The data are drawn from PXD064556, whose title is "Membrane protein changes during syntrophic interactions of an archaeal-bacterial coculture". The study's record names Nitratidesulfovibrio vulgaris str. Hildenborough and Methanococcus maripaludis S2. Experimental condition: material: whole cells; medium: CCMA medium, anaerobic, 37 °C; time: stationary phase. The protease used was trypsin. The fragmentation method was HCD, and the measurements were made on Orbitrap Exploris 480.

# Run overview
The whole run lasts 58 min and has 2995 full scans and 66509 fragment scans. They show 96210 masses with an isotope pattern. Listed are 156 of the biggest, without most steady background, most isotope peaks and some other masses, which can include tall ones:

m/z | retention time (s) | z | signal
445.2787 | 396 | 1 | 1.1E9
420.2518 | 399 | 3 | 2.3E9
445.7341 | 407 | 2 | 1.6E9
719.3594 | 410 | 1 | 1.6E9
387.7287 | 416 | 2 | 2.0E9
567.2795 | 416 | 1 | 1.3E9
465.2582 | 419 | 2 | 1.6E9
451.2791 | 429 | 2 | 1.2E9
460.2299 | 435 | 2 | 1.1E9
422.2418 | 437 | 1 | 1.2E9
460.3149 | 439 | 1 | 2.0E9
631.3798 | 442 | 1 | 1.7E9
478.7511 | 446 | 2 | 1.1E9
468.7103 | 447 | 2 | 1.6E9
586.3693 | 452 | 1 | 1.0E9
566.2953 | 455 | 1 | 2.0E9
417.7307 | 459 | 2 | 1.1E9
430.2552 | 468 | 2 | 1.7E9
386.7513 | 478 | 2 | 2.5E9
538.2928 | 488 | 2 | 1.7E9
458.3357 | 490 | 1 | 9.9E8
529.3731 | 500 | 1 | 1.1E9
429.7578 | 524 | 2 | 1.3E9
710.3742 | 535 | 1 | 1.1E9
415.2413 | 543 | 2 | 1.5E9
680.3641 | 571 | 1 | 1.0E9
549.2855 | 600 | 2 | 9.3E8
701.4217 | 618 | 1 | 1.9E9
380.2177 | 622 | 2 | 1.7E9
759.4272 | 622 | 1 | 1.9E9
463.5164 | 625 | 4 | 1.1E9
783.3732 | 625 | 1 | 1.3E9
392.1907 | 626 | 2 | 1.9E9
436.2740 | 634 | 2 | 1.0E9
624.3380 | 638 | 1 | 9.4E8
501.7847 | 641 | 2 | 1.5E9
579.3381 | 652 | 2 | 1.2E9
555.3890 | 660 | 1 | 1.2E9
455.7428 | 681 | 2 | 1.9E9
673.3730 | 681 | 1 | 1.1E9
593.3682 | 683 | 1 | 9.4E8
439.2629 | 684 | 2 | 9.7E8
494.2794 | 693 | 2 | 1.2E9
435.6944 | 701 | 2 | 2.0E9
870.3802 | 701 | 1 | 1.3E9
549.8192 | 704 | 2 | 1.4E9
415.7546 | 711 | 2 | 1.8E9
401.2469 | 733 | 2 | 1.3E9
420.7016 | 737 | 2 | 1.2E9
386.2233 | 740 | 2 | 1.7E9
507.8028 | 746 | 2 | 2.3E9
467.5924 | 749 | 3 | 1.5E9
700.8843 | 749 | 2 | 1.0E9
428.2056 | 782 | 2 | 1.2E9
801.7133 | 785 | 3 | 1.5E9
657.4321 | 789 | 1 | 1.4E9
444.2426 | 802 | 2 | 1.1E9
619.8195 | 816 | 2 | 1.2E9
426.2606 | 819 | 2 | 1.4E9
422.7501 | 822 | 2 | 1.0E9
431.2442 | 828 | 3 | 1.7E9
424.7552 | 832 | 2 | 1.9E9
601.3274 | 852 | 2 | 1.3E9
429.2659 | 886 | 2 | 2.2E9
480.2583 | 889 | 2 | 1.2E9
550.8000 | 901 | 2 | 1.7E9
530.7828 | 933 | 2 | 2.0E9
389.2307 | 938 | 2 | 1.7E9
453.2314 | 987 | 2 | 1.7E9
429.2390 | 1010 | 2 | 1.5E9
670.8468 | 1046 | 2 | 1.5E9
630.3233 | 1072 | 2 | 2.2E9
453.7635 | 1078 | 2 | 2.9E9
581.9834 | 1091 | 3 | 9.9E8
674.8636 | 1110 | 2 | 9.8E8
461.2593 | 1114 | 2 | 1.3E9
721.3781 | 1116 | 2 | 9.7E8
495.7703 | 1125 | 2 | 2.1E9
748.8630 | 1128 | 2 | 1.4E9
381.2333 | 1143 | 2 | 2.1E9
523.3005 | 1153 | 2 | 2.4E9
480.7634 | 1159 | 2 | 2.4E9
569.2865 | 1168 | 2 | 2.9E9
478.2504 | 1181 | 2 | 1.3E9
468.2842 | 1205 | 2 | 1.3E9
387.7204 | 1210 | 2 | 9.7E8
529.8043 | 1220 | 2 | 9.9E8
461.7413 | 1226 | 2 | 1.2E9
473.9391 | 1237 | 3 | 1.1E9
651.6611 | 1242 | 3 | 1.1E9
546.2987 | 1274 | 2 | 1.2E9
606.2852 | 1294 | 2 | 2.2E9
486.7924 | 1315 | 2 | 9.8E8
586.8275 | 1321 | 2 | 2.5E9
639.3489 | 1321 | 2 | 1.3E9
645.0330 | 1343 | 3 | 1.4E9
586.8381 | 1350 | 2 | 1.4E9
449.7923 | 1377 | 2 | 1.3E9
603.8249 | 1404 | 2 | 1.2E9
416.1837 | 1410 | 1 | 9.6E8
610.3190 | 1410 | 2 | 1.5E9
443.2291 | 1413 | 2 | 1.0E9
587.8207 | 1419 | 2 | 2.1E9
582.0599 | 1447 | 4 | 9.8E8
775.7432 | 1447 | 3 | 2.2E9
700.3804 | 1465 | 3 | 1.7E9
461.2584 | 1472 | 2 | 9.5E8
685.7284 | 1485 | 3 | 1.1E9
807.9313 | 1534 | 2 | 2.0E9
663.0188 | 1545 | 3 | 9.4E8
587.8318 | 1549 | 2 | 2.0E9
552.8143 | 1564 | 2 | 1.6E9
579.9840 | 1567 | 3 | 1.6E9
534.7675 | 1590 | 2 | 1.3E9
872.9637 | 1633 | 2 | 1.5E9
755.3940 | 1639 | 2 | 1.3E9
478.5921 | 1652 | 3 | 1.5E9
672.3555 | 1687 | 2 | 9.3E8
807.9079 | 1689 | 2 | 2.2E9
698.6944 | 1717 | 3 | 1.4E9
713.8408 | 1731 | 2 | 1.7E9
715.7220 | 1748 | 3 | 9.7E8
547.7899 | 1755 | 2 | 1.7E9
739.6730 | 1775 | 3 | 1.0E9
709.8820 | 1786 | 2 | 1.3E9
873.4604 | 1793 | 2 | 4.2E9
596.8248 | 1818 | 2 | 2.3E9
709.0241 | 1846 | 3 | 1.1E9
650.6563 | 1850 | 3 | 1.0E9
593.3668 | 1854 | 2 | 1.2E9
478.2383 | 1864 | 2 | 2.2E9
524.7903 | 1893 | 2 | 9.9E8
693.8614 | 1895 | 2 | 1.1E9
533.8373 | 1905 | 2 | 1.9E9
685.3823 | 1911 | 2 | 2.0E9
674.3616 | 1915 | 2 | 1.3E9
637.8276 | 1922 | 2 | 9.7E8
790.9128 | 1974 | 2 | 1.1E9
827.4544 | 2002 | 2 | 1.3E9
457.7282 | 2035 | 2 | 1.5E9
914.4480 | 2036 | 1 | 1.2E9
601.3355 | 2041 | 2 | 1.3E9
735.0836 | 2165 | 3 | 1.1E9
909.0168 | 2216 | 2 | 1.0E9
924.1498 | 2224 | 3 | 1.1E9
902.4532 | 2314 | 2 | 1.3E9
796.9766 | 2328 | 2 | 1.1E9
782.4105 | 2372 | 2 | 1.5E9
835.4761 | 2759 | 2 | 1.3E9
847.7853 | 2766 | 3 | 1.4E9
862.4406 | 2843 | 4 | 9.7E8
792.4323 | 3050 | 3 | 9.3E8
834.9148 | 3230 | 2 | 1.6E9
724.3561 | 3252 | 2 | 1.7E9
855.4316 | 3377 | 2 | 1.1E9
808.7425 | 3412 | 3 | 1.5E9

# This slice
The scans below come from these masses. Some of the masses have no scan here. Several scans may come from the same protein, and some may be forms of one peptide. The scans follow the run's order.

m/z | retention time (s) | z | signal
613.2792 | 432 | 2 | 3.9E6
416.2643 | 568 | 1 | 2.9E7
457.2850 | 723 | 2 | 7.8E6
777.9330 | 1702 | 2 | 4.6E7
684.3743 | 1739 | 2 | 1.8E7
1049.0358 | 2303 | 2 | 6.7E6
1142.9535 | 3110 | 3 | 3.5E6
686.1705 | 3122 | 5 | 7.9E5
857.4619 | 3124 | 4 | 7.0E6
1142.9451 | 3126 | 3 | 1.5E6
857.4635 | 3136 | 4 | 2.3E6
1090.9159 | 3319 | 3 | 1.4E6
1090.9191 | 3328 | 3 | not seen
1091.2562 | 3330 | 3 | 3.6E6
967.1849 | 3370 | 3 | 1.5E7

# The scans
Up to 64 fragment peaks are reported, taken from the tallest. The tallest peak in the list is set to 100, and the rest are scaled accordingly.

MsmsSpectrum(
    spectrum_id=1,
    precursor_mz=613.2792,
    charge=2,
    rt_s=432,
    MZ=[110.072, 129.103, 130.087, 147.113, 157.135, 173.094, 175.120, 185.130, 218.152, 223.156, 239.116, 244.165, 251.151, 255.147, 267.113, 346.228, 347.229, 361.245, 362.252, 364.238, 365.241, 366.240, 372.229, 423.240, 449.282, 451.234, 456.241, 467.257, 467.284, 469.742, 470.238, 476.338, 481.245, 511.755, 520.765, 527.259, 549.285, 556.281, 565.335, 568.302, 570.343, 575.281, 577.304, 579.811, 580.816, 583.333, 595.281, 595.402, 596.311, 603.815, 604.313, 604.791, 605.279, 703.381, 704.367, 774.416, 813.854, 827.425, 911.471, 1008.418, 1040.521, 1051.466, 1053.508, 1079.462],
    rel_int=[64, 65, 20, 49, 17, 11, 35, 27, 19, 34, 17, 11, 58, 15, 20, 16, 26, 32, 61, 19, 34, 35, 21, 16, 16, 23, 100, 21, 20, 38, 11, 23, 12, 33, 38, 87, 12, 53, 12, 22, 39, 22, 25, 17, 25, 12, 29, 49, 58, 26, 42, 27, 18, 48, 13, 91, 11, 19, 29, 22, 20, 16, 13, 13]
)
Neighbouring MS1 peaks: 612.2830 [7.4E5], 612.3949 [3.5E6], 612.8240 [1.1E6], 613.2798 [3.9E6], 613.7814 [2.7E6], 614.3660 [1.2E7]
Top candidate: GDDTGREYNAK
Confidence in the match: 70%
Protein: Carboxyl-terminal protease (DVU_2336, Q729L4, Nitratidesulfovibrio vulgaris), if the peptide is right
Fragment ions: 129.10: y1-H2O, 130.09: y1-NH3, 147.11: y1, 218.15: y2, 469.74: y8++, 527.26: y9++, 1008.42: b9, 1053.51: y9, 1079.46: b10

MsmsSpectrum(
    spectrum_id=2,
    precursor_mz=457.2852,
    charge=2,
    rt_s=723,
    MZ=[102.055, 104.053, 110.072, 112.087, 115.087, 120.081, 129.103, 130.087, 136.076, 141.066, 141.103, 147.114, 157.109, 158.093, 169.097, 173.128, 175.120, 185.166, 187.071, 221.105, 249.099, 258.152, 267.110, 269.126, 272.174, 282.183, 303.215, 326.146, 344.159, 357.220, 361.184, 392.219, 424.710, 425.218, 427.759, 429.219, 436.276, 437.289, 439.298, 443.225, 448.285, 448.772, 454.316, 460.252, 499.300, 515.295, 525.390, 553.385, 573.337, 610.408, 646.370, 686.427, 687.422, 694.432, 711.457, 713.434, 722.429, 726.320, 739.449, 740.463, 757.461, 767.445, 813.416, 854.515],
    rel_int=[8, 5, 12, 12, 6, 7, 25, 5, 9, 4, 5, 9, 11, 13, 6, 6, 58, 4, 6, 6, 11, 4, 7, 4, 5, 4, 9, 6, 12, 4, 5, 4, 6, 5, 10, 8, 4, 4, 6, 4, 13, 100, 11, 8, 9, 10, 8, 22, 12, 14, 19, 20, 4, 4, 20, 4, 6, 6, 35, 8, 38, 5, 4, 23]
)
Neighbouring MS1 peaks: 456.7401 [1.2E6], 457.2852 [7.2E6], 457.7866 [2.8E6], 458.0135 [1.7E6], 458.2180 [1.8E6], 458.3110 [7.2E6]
Top candidate: RALLVGER
Confidence in the match: 99%
Protein: Carboxyl-terminal protease (DVU_2336, Q729L4, Nitratidesulfovibrio vulgaris)
Fragment ions: 102.06: E immonium, 112.09: R-NH3 immonium, 157.11: y1-H2O, 158.09: y1-NH3, 175.12: y1, 187.07: int(GE), 344.16: y3-NH3, 361.18: y3, 437.29: b4-NH3, 443.23: y4-NH3, 448.77: precursor-NH3++, 454.32: b4, 460.25: y4, 525.39: a5, 553.39: b5, 573.34: y5, 610.41: b6, 686.43: y6, 711.46: a7, 722.43: b7-NH3, 739.45: b7, 757.46: y7

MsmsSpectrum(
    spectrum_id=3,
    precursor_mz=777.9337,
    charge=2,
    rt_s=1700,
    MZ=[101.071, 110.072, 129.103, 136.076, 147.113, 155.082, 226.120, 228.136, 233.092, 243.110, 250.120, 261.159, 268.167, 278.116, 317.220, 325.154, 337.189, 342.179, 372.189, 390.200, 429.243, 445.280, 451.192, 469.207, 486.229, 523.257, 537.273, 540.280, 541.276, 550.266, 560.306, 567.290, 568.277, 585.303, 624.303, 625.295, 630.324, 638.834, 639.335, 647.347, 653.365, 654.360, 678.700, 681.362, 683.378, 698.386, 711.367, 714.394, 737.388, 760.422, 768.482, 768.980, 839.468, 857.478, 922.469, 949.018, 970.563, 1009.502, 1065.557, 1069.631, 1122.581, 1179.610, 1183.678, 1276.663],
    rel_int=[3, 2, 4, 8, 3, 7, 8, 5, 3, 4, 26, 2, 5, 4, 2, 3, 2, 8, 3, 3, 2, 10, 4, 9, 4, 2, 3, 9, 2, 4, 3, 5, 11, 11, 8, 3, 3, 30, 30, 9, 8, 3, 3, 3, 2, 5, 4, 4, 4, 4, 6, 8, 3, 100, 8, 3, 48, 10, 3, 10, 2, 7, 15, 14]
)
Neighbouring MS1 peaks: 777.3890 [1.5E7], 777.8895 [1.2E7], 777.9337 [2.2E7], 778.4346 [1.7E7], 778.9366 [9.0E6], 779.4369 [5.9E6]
Top candidate: GSVQNVIPLSDGAGLK
Confidence in the match: 99%
Protein: Carboxyl-terminal protease (DVU_2336, Q729L4, Nitratidesulfovibrio vulgaris)
Fragment ions: 101.07: Q immonium, 129.10: y1-H2O, 147.11: y1, 226.12: b3-H2O, 228.14: int(VQ), 243.11: int(QN), 317.22: y3, 342.18: int(VQN), 372.19: b4, 429.24: y9++, 445.28: y5, 469.21: b5-NH3, 486.23: b5, 560.31: y6, 567.29: b6-H2O, 568.28: b6-NH3, 585.30: b6, 647.35: y7, 681.36: b7-NH3, 698.39: b7, 760.42: y8, 839.47: y9-H2O, 857.48: y9, 970.56: y10, 1069.63: y11, 1183.68: y12
Likely co-fragmented peptide: NYPGLSGQISFNEK (2+), giving 278.12: b2, 390.20: y3, 537.27: y4, 624.30: y5, 737.39: y6, 922.47: y8, 1009.50: y9, 1122.58: y10, 1179.61: y11, 1276.66: y12

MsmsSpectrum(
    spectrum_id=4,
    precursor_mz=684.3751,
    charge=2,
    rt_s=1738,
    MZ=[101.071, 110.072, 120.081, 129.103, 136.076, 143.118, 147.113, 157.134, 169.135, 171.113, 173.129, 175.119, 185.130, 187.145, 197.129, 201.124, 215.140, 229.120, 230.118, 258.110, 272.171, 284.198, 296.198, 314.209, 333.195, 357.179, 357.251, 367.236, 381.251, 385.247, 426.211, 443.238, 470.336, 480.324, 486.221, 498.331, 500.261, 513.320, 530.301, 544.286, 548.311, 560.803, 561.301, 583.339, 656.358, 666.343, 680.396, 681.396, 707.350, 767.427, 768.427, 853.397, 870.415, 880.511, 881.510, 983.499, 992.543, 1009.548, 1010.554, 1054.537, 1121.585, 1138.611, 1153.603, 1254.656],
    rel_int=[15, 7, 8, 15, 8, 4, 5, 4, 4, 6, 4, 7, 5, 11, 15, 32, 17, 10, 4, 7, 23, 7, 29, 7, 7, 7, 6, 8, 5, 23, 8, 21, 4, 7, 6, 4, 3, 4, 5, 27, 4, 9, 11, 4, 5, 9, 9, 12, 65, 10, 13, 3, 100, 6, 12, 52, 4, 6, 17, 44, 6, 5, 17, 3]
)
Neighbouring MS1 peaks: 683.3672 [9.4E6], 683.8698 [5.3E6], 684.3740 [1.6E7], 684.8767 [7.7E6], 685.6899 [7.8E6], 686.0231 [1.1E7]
Top candidate: LTVALYYTPNGR
Confidence in the match: 99%
Protein: Carboxyl-terminal protease (DVU_2336, Q729L4, Nitratidesulfovibrio vulgaris)
Fragment ions: 136.08: Y immonium, 143.12: int(VA-CO), 157.13: int(AL-CO), 171.11: int(VA), 173.13: int(TV-CO), 175.12: y1, 185.13: int(AL), 187.15: a2, 197.13: b2-H2O, 201.12: int(TV), 215.14: b2, 284.20: int(VAL), 296.20: b3-H2O, 314.21: b3, 357.25: a4, 367.24: b4-H2O, 385.25: b4, 426.21: y4-NH3, 443.24: y4, 470.34: a5, 480.32: b5-H2O, 498.33: b5, 544.29: y5, 707.35: y6, 870.42: y7, 983.50: y8, 1054.54: y9, 1153.60: y10, 1254.66: y11

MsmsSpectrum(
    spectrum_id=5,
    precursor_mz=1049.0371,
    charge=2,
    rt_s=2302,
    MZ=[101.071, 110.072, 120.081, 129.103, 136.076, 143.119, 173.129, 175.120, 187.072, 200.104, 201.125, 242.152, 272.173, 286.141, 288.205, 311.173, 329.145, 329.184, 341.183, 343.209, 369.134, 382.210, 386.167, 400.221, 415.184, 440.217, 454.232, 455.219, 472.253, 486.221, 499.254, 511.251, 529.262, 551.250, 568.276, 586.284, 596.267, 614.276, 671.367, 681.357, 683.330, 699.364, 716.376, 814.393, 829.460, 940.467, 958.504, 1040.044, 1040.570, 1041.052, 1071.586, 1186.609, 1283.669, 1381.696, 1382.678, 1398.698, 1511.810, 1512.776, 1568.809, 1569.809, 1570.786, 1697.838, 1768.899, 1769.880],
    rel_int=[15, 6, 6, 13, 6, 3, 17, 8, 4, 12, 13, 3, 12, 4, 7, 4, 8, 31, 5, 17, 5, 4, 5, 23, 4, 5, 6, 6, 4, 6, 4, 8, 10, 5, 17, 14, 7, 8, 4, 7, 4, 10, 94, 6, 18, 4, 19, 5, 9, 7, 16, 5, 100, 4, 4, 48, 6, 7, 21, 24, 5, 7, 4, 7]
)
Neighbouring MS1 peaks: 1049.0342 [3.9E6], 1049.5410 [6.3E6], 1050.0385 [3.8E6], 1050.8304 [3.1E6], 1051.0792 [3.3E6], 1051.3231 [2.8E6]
Top candidate: SIQAEGIDPDIEIPFEAPR
Confidence in the match: 99%
Protein: Carboxyl-terminal protease (DVU_2336, Q729L4, Nitratidesulfovibrio vulgaris)
Fragment ions: 101.07: Q immonium, 120.08: F immonium, 173.13: a2, 175.12: y1, 187.07: int(EG), 200.10: int(QA), 201.13: b2, 242.15: int(IQ), 272.17: y2, 286.14: int(GID), 311.17: b3-H2O, 329.15: int(QAE), 329.18: b3, 343.21: y3, 382.21: b4-H2O, 386.17: int(QAEG), 400.22: b4, 415.18: int(EGID), 455.22: y4-NH3, 472.25: y4, 511.25: b5-H2O, 529.26: b5, 568.28: b6-H2O, 586.28: b6, 681.36: b7-H2O, 699.36: b7, 716.38: y6, 814.39: b8, 829.46: y7, 940.47: y17-NH3++, 958.50: y8, 1040.04: precursor-H2O++, 1071.59: y9, 1186.61: y10, 1283.67: y11, 1381.70: b13, 1398.70: y12, 1568.81: y14, 1569.81: y14 iso1, 1697.84: y15, 1768.90: y16

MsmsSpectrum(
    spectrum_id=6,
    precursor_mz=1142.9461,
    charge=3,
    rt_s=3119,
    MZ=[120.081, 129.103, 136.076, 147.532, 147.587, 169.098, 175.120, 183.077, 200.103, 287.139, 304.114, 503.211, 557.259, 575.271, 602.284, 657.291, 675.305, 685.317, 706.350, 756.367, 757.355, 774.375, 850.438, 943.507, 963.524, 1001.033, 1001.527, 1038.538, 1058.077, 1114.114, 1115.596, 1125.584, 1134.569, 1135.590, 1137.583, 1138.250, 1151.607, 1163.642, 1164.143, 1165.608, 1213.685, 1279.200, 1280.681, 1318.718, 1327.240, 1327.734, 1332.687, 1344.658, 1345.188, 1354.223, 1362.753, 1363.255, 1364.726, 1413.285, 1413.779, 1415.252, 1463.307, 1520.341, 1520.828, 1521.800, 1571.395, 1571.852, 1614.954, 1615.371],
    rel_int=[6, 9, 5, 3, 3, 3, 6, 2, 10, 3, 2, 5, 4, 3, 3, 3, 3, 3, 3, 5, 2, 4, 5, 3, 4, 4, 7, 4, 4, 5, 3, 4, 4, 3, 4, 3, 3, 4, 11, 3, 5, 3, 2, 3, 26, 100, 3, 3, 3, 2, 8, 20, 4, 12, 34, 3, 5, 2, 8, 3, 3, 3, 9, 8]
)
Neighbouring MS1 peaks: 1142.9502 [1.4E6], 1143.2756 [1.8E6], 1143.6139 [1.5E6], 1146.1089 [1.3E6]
Top candidate: AQSTDVTAPMVVLINAGSASASEIVAGALRDQKR
Confidence in the match: 90%
Protein: Carboxyl-terminal protease (DVU_2336, Q729L4, Nitratidesulfovibrio vulgaris)
Fragment ions: 175.12: y1, 183.08: b2-NH3, 200.10: b2, 287.14: b3, 304.11: int(STD), 503.21: b5, 602.28: b6, 685.32: b7-H2O, 756.37: b8-H2O, 757.36: b8-NH3, 774.38: b8, 1001.03: y20++, 1001.53: y20++ iso1, 1114.11: y22++, 1163.64: y23++, 1164.14: y23++ iso1, 1318.72: y26-NH3++, 1327.24: y26++, 1354.22: y27-NH3++, 1362.75: y27++, 1363.26: y27++ iso1, 1413.29: y28++, 1413.78: y28++ iso1, 1520.34: y30++

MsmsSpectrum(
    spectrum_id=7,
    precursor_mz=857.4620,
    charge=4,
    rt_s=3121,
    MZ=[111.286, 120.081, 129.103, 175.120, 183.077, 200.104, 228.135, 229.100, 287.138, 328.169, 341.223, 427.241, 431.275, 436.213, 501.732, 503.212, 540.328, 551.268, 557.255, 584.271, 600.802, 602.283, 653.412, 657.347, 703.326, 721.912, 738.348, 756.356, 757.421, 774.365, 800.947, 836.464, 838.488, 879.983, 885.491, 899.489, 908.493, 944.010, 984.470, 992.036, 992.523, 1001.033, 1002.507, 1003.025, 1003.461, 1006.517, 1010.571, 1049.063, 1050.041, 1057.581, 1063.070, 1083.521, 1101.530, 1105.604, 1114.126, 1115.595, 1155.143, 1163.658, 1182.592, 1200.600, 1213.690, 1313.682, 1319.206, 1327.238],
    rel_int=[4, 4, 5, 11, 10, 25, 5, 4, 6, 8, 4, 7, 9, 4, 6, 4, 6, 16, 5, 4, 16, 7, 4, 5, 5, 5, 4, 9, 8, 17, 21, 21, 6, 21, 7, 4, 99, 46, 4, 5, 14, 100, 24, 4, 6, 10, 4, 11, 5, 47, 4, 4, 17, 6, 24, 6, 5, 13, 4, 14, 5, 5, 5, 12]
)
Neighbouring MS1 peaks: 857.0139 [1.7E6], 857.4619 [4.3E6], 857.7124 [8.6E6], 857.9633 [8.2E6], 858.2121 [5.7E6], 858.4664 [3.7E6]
The same neutral mass as scan 6, in a different charge state and at about the same time. Recurring here: scan 6's b5, b6, b8, y1, y20++, y22++, y23++ and y26++.
Top candidate: AQSTDVTAPMVVLINAGSASASEIVAGALRDQKR
Confidence in the match: 99%
Protein: Carboxyl-terminal protease (DVU_2336, Q729L4, Nitratidesulfovibrio vulgaris)
Fragment ions: 175.12: y1, 183.08: b2-NH3, 200.10: b2, 228.14: int(IN), 229.10: int(PM), 287.14: b3, 328.17: int(PMV), 341.22: int(LIN), 427.24: int(PMVV), 431.28: y3, 503.21: b5, 540.33: int(PMVVL), 584.27: b6-H2O, 602.28: b6, 653.41: int(PMVVLI), 703.33: b7, 721.91: y13++, 756.36: b8-H2O, 774.37: b8, 800.95: y15++, 836.46: y16++, 879.98: y17++, 899.49: y18-H2O++, 908.49: y18++, 944.01: y19++, 992.04: y20-H2O++, 992.52: y20-NH3++, 1001.03: y20++, 1049.06: y21-NH3++, 1057.58: y21++, 1083.52: b11-H2O, 1101.53: b11, 1105.60: y22-NH3++, 1114.13: y22++, 1155.14: y23-NH3++, 1163.66: y23++, 1182.59: b12-H2O, 1200.60: b12, 1313.68: b13, 1327.24: y26++

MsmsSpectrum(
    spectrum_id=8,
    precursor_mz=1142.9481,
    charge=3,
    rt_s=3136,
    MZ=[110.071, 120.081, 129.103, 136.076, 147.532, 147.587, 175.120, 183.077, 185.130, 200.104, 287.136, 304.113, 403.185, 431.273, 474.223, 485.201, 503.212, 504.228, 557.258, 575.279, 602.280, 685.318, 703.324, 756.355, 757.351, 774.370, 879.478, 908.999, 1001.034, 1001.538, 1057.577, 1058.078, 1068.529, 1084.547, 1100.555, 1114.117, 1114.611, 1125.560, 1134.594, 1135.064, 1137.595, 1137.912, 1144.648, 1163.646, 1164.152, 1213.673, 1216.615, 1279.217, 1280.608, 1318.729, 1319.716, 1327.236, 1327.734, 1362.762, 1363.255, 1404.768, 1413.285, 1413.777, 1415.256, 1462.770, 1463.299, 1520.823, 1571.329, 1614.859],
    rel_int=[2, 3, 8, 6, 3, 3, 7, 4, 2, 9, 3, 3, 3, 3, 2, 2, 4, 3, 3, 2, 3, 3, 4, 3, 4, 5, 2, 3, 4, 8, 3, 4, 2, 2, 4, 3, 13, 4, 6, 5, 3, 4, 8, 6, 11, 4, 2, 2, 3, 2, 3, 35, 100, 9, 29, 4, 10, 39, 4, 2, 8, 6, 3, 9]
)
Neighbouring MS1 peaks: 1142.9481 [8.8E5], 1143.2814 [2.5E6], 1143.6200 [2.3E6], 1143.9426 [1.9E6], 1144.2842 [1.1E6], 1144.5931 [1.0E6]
Same neutral mass as scan 7, at another charge and at about the same time. The peaks in common include that scan's b8, y1, y3, y20++, y21++, y22++, y23++ and y26++.
Top candidate: AQSTDVTAPMVVLINAGSASASEIVAGALRDQKR
Confidence in the match: 90%
Protein: Carboxyl-terminal protease (DVU_2336, Q729L4, Nitratidesulfovibrio vulgaris)
Fragment ions: 175.12: y1, 183.08: b2-NH3, 200.10: b2, 287.14: b3, 304.11: int(STD), 403.19: int(STDV), 431.27: y3, 485.20: b5-H2O, 503.21: b5, 602.28: b6, 685.32: b7-H2O, 703.32: b7, 756.36: b8-H2O, 757.35: b8-NH3, 774.37: b8, 1001.03: y20++, 1001.54: y20++ iso1, 1057.58: y21++, 1058.08: y21++ iso1, 1114.12: y22++, 1163.65: y23++, 1164.15: y23++ iso1, 1318.73: y26-NH3++, 1327.24: y26++, 1327.73: y26++ iso1, 1362.76: y27++, 1404.77: y28-NH3++, 1413.29: y28++

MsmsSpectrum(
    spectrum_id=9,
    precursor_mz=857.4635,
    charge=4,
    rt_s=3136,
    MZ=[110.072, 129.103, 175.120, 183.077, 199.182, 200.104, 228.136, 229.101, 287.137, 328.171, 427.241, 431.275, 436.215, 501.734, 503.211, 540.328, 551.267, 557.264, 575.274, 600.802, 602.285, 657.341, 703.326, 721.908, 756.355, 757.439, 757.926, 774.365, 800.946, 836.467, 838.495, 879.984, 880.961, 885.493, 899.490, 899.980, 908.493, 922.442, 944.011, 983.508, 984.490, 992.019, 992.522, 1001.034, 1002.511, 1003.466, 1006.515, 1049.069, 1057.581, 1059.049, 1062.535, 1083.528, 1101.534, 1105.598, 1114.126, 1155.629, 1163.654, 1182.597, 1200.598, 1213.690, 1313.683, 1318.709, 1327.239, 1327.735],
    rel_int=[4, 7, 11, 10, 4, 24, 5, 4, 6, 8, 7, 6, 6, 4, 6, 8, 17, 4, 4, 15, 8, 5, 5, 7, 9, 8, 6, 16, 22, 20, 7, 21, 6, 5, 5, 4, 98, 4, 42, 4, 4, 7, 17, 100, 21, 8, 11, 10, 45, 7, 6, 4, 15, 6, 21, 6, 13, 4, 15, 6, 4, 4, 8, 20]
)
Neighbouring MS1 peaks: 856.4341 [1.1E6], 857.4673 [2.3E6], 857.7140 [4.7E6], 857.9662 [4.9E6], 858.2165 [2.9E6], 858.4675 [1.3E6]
The same neutral mass as scan 8, at another charge and at about the same time. Shared peaks include that scan's b8, y1, y3, y20++, y21++, y22++, y23++ and y26++.
Top candidate: AQSTDVTAPMVVLINAGSASASEIVAGALRDQKR
Confidence in the match: 99%
Protein: Carboxyl-terminal protease (DVU_2336, Q729L4, Nitratidesulfovibrio vulgaris)
Fragment ions: 175.12: y1, 183.08: b2-NH3, 200.10: b2, 228.14: int(IN), 229.10: int(PM), 287.14: b3, 328.17: int(PMV), 427.24: int(PMVV), 431.28: y3, 503.21: b5, 540.33: int(PMVVL), 602.29: b6, 703.33: b7, 721.91: y13++, 756.36: b8-H2O, 757.44: y14++, 774.37: b8, 800.95: y15++, 836.47: y16++, 879.98: y17++, 899.49: y18-H2O++, 899.98: y18-NH3++, 908.49: y18++, 944.01: y19++, 992.02: y20-H2O++, 992.52: y20-NH3++, 1001.03: y20++, 1049.07: y21-NH3++, 1057.58: y21++, 1083.53: b11-H2O, 1101.53: b11, 1105.60: y22-NH3++, 1114.13: y22++, 1163.65: y23++, 1182.60: b12-H2O, 1200.60: b12, 1313.68: b13, 1318.71: y26-NH3++, 1327.24: y26++, 1327.74: y26++ iso1

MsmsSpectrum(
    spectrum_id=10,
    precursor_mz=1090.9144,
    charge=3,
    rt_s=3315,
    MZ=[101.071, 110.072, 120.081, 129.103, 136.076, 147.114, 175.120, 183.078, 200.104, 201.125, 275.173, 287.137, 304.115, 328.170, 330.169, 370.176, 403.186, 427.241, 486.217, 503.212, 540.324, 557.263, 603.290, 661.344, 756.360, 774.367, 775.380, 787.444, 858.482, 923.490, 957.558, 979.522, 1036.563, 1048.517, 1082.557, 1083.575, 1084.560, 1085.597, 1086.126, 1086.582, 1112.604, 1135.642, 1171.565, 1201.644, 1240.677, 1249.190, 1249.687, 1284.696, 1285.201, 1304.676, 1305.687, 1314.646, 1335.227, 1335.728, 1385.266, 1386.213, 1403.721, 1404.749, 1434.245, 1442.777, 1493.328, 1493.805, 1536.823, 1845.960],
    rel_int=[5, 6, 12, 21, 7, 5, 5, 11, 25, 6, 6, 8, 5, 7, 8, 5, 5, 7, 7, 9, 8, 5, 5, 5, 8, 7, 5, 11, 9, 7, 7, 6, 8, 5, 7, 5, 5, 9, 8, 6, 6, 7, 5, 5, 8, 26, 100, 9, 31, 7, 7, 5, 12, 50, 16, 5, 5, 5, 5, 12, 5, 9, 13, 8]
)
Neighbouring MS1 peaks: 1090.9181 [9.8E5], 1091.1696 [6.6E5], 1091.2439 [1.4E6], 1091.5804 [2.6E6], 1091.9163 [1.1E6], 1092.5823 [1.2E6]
Against scan 6, this peptide measures about 156.10 Da lighter. Shared peaks include that scan's b2, b3, b5 and b8. Shifted by that mass, divided by the ion's charge: that scan's y23++ to 1085.60 (y22++ here), y26++ to 1249.19 (y25++ here), y27++ to 1284.70 (y26++ here), y28++ to 1335.23 (y27++ here).
Top candidate: AQSTDVTAPMVVLINAGSASASEIVAGALRDQK
Confidence in the match: 90%
Protein: Carboxyl-terminal protease (DVU_2336, Q729L4, Nitratidesulfovibrio vulgaris)
Fragment ions: 101.07: Q immonium, 129.10: y1-H2O, 147.11: y1, 183.08: b2-NH3, 200.10: b2, 275.17: y2, 287.14: b3, 304.12: int(STD), 328.17: int(PMV), 330.17: int(SEI), 370.18: b4-H2O, 403.19: int(STDV), 427.24: int(PMVV), 503.21: b5, 540.32: int(PMVVL), 756.36: b8-H2O, 774.37: b8, 787.44: y7, 858.48: y8, 957.56: y9, 979.52: y20++, 1085.60: y22++, 1240.68: y25-NH3++, 1249.19: y25++, 1284.70: y26++, 1335.23: y27++

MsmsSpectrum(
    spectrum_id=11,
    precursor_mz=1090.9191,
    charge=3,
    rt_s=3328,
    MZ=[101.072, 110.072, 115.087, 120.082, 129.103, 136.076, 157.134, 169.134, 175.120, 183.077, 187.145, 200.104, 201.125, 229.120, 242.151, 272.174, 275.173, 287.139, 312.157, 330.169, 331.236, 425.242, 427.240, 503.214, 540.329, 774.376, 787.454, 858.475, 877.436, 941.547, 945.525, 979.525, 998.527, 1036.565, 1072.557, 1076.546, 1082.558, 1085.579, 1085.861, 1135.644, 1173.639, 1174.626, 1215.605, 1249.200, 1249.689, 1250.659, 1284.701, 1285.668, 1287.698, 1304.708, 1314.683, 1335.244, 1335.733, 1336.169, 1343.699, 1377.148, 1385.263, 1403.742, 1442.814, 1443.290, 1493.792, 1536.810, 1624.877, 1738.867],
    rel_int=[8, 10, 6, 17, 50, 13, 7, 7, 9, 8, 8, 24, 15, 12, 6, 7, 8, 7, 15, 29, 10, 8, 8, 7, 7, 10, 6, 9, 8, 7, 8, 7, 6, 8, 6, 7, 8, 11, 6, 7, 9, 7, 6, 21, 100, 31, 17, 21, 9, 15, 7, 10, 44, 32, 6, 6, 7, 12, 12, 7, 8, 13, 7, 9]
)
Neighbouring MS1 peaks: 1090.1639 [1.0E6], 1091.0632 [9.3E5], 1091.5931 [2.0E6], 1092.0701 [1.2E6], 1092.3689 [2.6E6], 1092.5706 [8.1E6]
Same precursor as scan 10 and at about the same time. The peaks in common include that scan's y2, y7, y8, y20++, y22++, y25++, y26++ and y27++.
Top candidate: AQSTDVTAPMVVLINAGSASASEIVAGALRDQK
Confidence in the match: 90%
Protein: Carboxyl-terminal protease (DVU_2336, Q729L4, Nitratidesulfovibrio vulgaris)
Fragment ions: 101.07: Q immonium, 129.10: y1-H2O, 183.08: b2-NH3, 200.10: b2, 275.17: y2, 287.14: b3, 503.21: b5, 774.38: b8, 787.45: y7, 858.48: y8, 979.53: y20++, 1085.58: y22++, 1249.20: y25++, 1284.70: y26++, 1335.24: y27++, 1738.87: b18-NH3

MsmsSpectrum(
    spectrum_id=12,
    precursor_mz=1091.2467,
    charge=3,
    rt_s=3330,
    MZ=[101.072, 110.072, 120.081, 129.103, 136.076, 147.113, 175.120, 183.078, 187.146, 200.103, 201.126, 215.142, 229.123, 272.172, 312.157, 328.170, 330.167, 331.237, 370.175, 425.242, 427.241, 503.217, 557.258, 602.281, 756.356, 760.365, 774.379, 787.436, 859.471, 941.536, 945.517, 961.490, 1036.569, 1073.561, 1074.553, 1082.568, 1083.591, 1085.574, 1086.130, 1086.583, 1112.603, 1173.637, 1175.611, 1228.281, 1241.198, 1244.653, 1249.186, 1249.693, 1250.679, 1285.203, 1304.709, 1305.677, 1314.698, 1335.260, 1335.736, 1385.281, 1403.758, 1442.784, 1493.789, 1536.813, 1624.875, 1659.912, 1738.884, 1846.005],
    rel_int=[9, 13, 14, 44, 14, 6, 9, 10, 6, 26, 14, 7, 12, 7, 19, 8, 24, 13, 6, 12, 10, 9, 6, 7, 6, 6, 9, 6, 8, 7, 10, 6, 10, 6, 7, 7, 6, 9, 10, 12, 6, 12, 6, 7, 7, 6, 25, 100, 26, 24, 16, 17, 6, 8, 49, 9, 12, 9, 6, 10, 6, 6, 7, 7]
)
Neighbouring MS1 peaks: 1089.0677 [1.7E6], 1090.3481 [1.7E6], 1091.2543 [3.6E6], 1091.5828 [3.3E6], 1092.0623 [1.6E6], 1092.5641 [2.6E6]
Against scan 11, this peptide measures about 0.98 Da heavier. Recurring here: that scan's b2, b5 and b8. Shifted by that mass, divided by the ion's charge: scan 11's y8 to 859.47, y25++ to 1249.69, y26++ to 1285.20, y27++ to 1335.74.
Top candidate: AQSTDVTAPMVVLINAGSASASEIVAGALRDQ[+0.9840]K
Confidence in the match: 70%
Other contenders: AQSTDVTAPMVVLIN[+0.9840]AGSASASEIVAGALRDQK, probability 5%
The doubt is over which residue is modified.
Protein: Carboxyl-terminal protease (DVU_2336, Q729L4, Nitratidesulfovibrio vulgaris), if the peptide is right
Fragment ions (best match): 101.07: Q immonium, 129.10: y1-H2O, 147.11: y1, 183.08: b2-NH3, 200.10: b2, 312.16: int(SEI-H2O), 328.17: int(PMV), 330.17: int(SEI), 370.18: b4-H2O, 427.24: int(PMVV), 503.22: b5, 602.28: b6, 756.36: b8-H2O, 774.38: b8, 859.47: y8, 1036.57: y21++, 1085.57: precursor-NH3+++, 1249.69: y25++, 1285.20: y26++, 1335.74: y27++, 1385.28: y28++, 1442.78: y29++, 1536.81: y31++, 1738.88: b18-NH3

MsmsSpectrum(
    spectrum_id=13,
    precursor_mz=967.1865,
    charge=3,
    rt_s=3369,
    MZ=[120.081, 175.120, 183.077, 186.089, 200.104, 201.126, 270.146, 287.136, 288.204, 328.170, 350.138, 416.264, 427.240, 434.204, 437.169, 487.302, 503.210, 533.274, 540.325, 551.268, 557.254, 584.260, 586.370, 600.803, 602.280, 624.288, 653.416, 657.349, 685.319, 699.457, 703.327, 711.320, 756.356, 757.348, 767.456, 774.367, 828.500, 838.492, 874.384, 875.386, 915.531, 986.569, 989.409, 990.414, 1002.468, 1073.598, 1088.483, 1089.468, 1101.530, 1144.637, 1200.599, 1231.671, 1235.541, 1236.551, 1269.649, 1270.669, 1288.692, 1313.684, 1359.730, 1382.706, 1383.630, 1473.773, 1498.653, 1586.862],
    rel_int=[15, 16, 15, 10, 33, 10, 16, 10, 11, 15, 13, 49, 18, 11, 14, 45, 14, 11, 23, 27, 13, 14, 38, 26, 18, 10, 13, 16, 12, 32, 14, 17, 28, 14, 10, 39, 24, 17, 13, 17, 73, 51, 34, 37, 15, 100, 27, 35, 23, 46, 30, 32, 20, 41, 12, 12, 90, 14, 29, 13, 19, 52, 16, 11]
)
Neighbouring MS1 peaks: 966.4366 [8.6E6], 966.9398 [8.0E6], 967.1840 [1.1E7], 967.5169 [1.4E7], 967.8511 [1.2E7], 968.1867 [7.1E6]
Compared with scan 10, the neutral mass is about 371.18 Da lighter. Shared peaks include that scan's b2, b3, b5 and b8. Moved by the same mass: scan 10's y7 to 416.26 (y4 here), y8 to 487.30 (y5 here), y9 to 586.37 (y6 here).
Top candidate: AQSTDVTAPMVVLINAGSASASEIVAGALR
Confidence in the match: 99%
Protein: Carboxyl-terminal protease (DVU_2336, Q729L4, Nitratidesulfovibrio vulgaris)
Fragment ions: 175.12: y1, 183.08: b2-NH3, 186.09: int(NA), 200.10: b2, 270.15: int(TAP), 287.14: b3, 288.20: y2, 328.17: int(PMV), 416.26: y4, 427.24: int(PMVV), 487.30: y5, 503.21: b5, 540.33: int(PMVVL), 586.37: y6, 602.28: b6, 685.32: b7-H2O, 699.46: y7, 703.33: b7, 756.36: b8-H2O, 774.37: b8, 828.50: y8, 915.53: y9, 986.57: y10, 1002.47: b10, 1073.60: y11, 1101.53: b11, 1144.64: y12, 1200.60: b12, 1231.67: y13, 1288.69: y14, 1313.68: b13, 1359.73: y15, 1473.77: y16, 1586.86: y17
Likely co-fragmented peptide: ISSFDFFVDYSGSMAMK (2+), giving 201.13: b2, 624.29: y6, 711.32: y7, 874.38: y8, 989.41: y9, 1088.48: y10, 1235.54: y11

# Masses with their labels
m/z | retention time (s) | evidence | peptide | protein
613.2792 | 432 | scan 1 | GDDTGREYNAK (uncertain) | Carboxyl-terminal protease (Q729L4), if the peptide is right
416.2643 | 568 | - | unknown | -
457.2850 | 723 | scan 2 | RALLVGER | Carboxyl-terminal protease (Q729L4)
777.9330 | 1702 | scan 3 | GSVQNVIPLSDGAGLK | Carboxyl-terminal protease (Q729L4)
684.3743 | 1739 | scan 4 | LTVALYYTPNGR | Carboxyl-terminal protease (Q729L4)
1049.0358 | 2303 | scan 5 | SIQAEGIDPDIEIPFEAPR | Carboxyl-terminal protease (Q729L4)
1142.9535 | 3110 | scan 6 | AQSTDVTAPMVVLINAGSASASEIVAGALRDQKR | Carboxyl-terminal protease (Q729L4)
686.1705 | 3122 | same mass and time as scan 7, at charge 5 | AQSTDVTAPMVVLINAGSASASEIVAGALRDQKR | Carboxyl-terminal protease (Q729L4)
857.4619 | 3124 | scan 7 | AQSTDVTAPMVVLINAGSASASEIVAGALRDQKR | Carboxyl-terminal protease (Q729L4)
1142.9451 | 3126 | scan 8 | AQSTDVTAPMVVLINAGSASASEIVAGALRDQKR | Carboxyl-terminal protease (Q729L4)
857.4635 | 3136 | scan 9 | AQSTDVTAPMVVLINAGSASASEIVAGALRDQKR | Carboxyl-terminal protease (Q729L4)
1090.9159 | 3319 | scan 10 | AQSTDVTAPMVVLINAGSASASEIVAGALRDQK | Carboxyl-terminal protease (Q729L4)
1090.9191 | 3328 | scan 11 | AQSTDVTAPMVVLINAGSASASEIVAGALRDQK | Carboxyl-terminal protease (Q729L4)
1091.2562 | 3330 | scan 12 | AQSTDVTAPMVVLINAGSASASEIVAGALRDQ[+0.9840]K (uncertain) | Carboxyl-terminal protease (Q729L4), if the peptide is right
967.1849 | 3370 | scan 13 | AQSTDVTAPMVVLINAGSASASEIVAGALR | Carboxyl-terminal protease (Q729L4)

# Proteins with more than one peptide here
- Scans 2, 3, 4, 5, 6, 7, 8, 9, 10, 11 and 13: 7 peptides of Carboxyl-terminal protease (DVU_2336, Q729L4, Nitratidesulfovibrio vulgaris). These scans cover residues 271-311 and 316-362 of its 428 residues. Scans 1 and 12 may belong here too.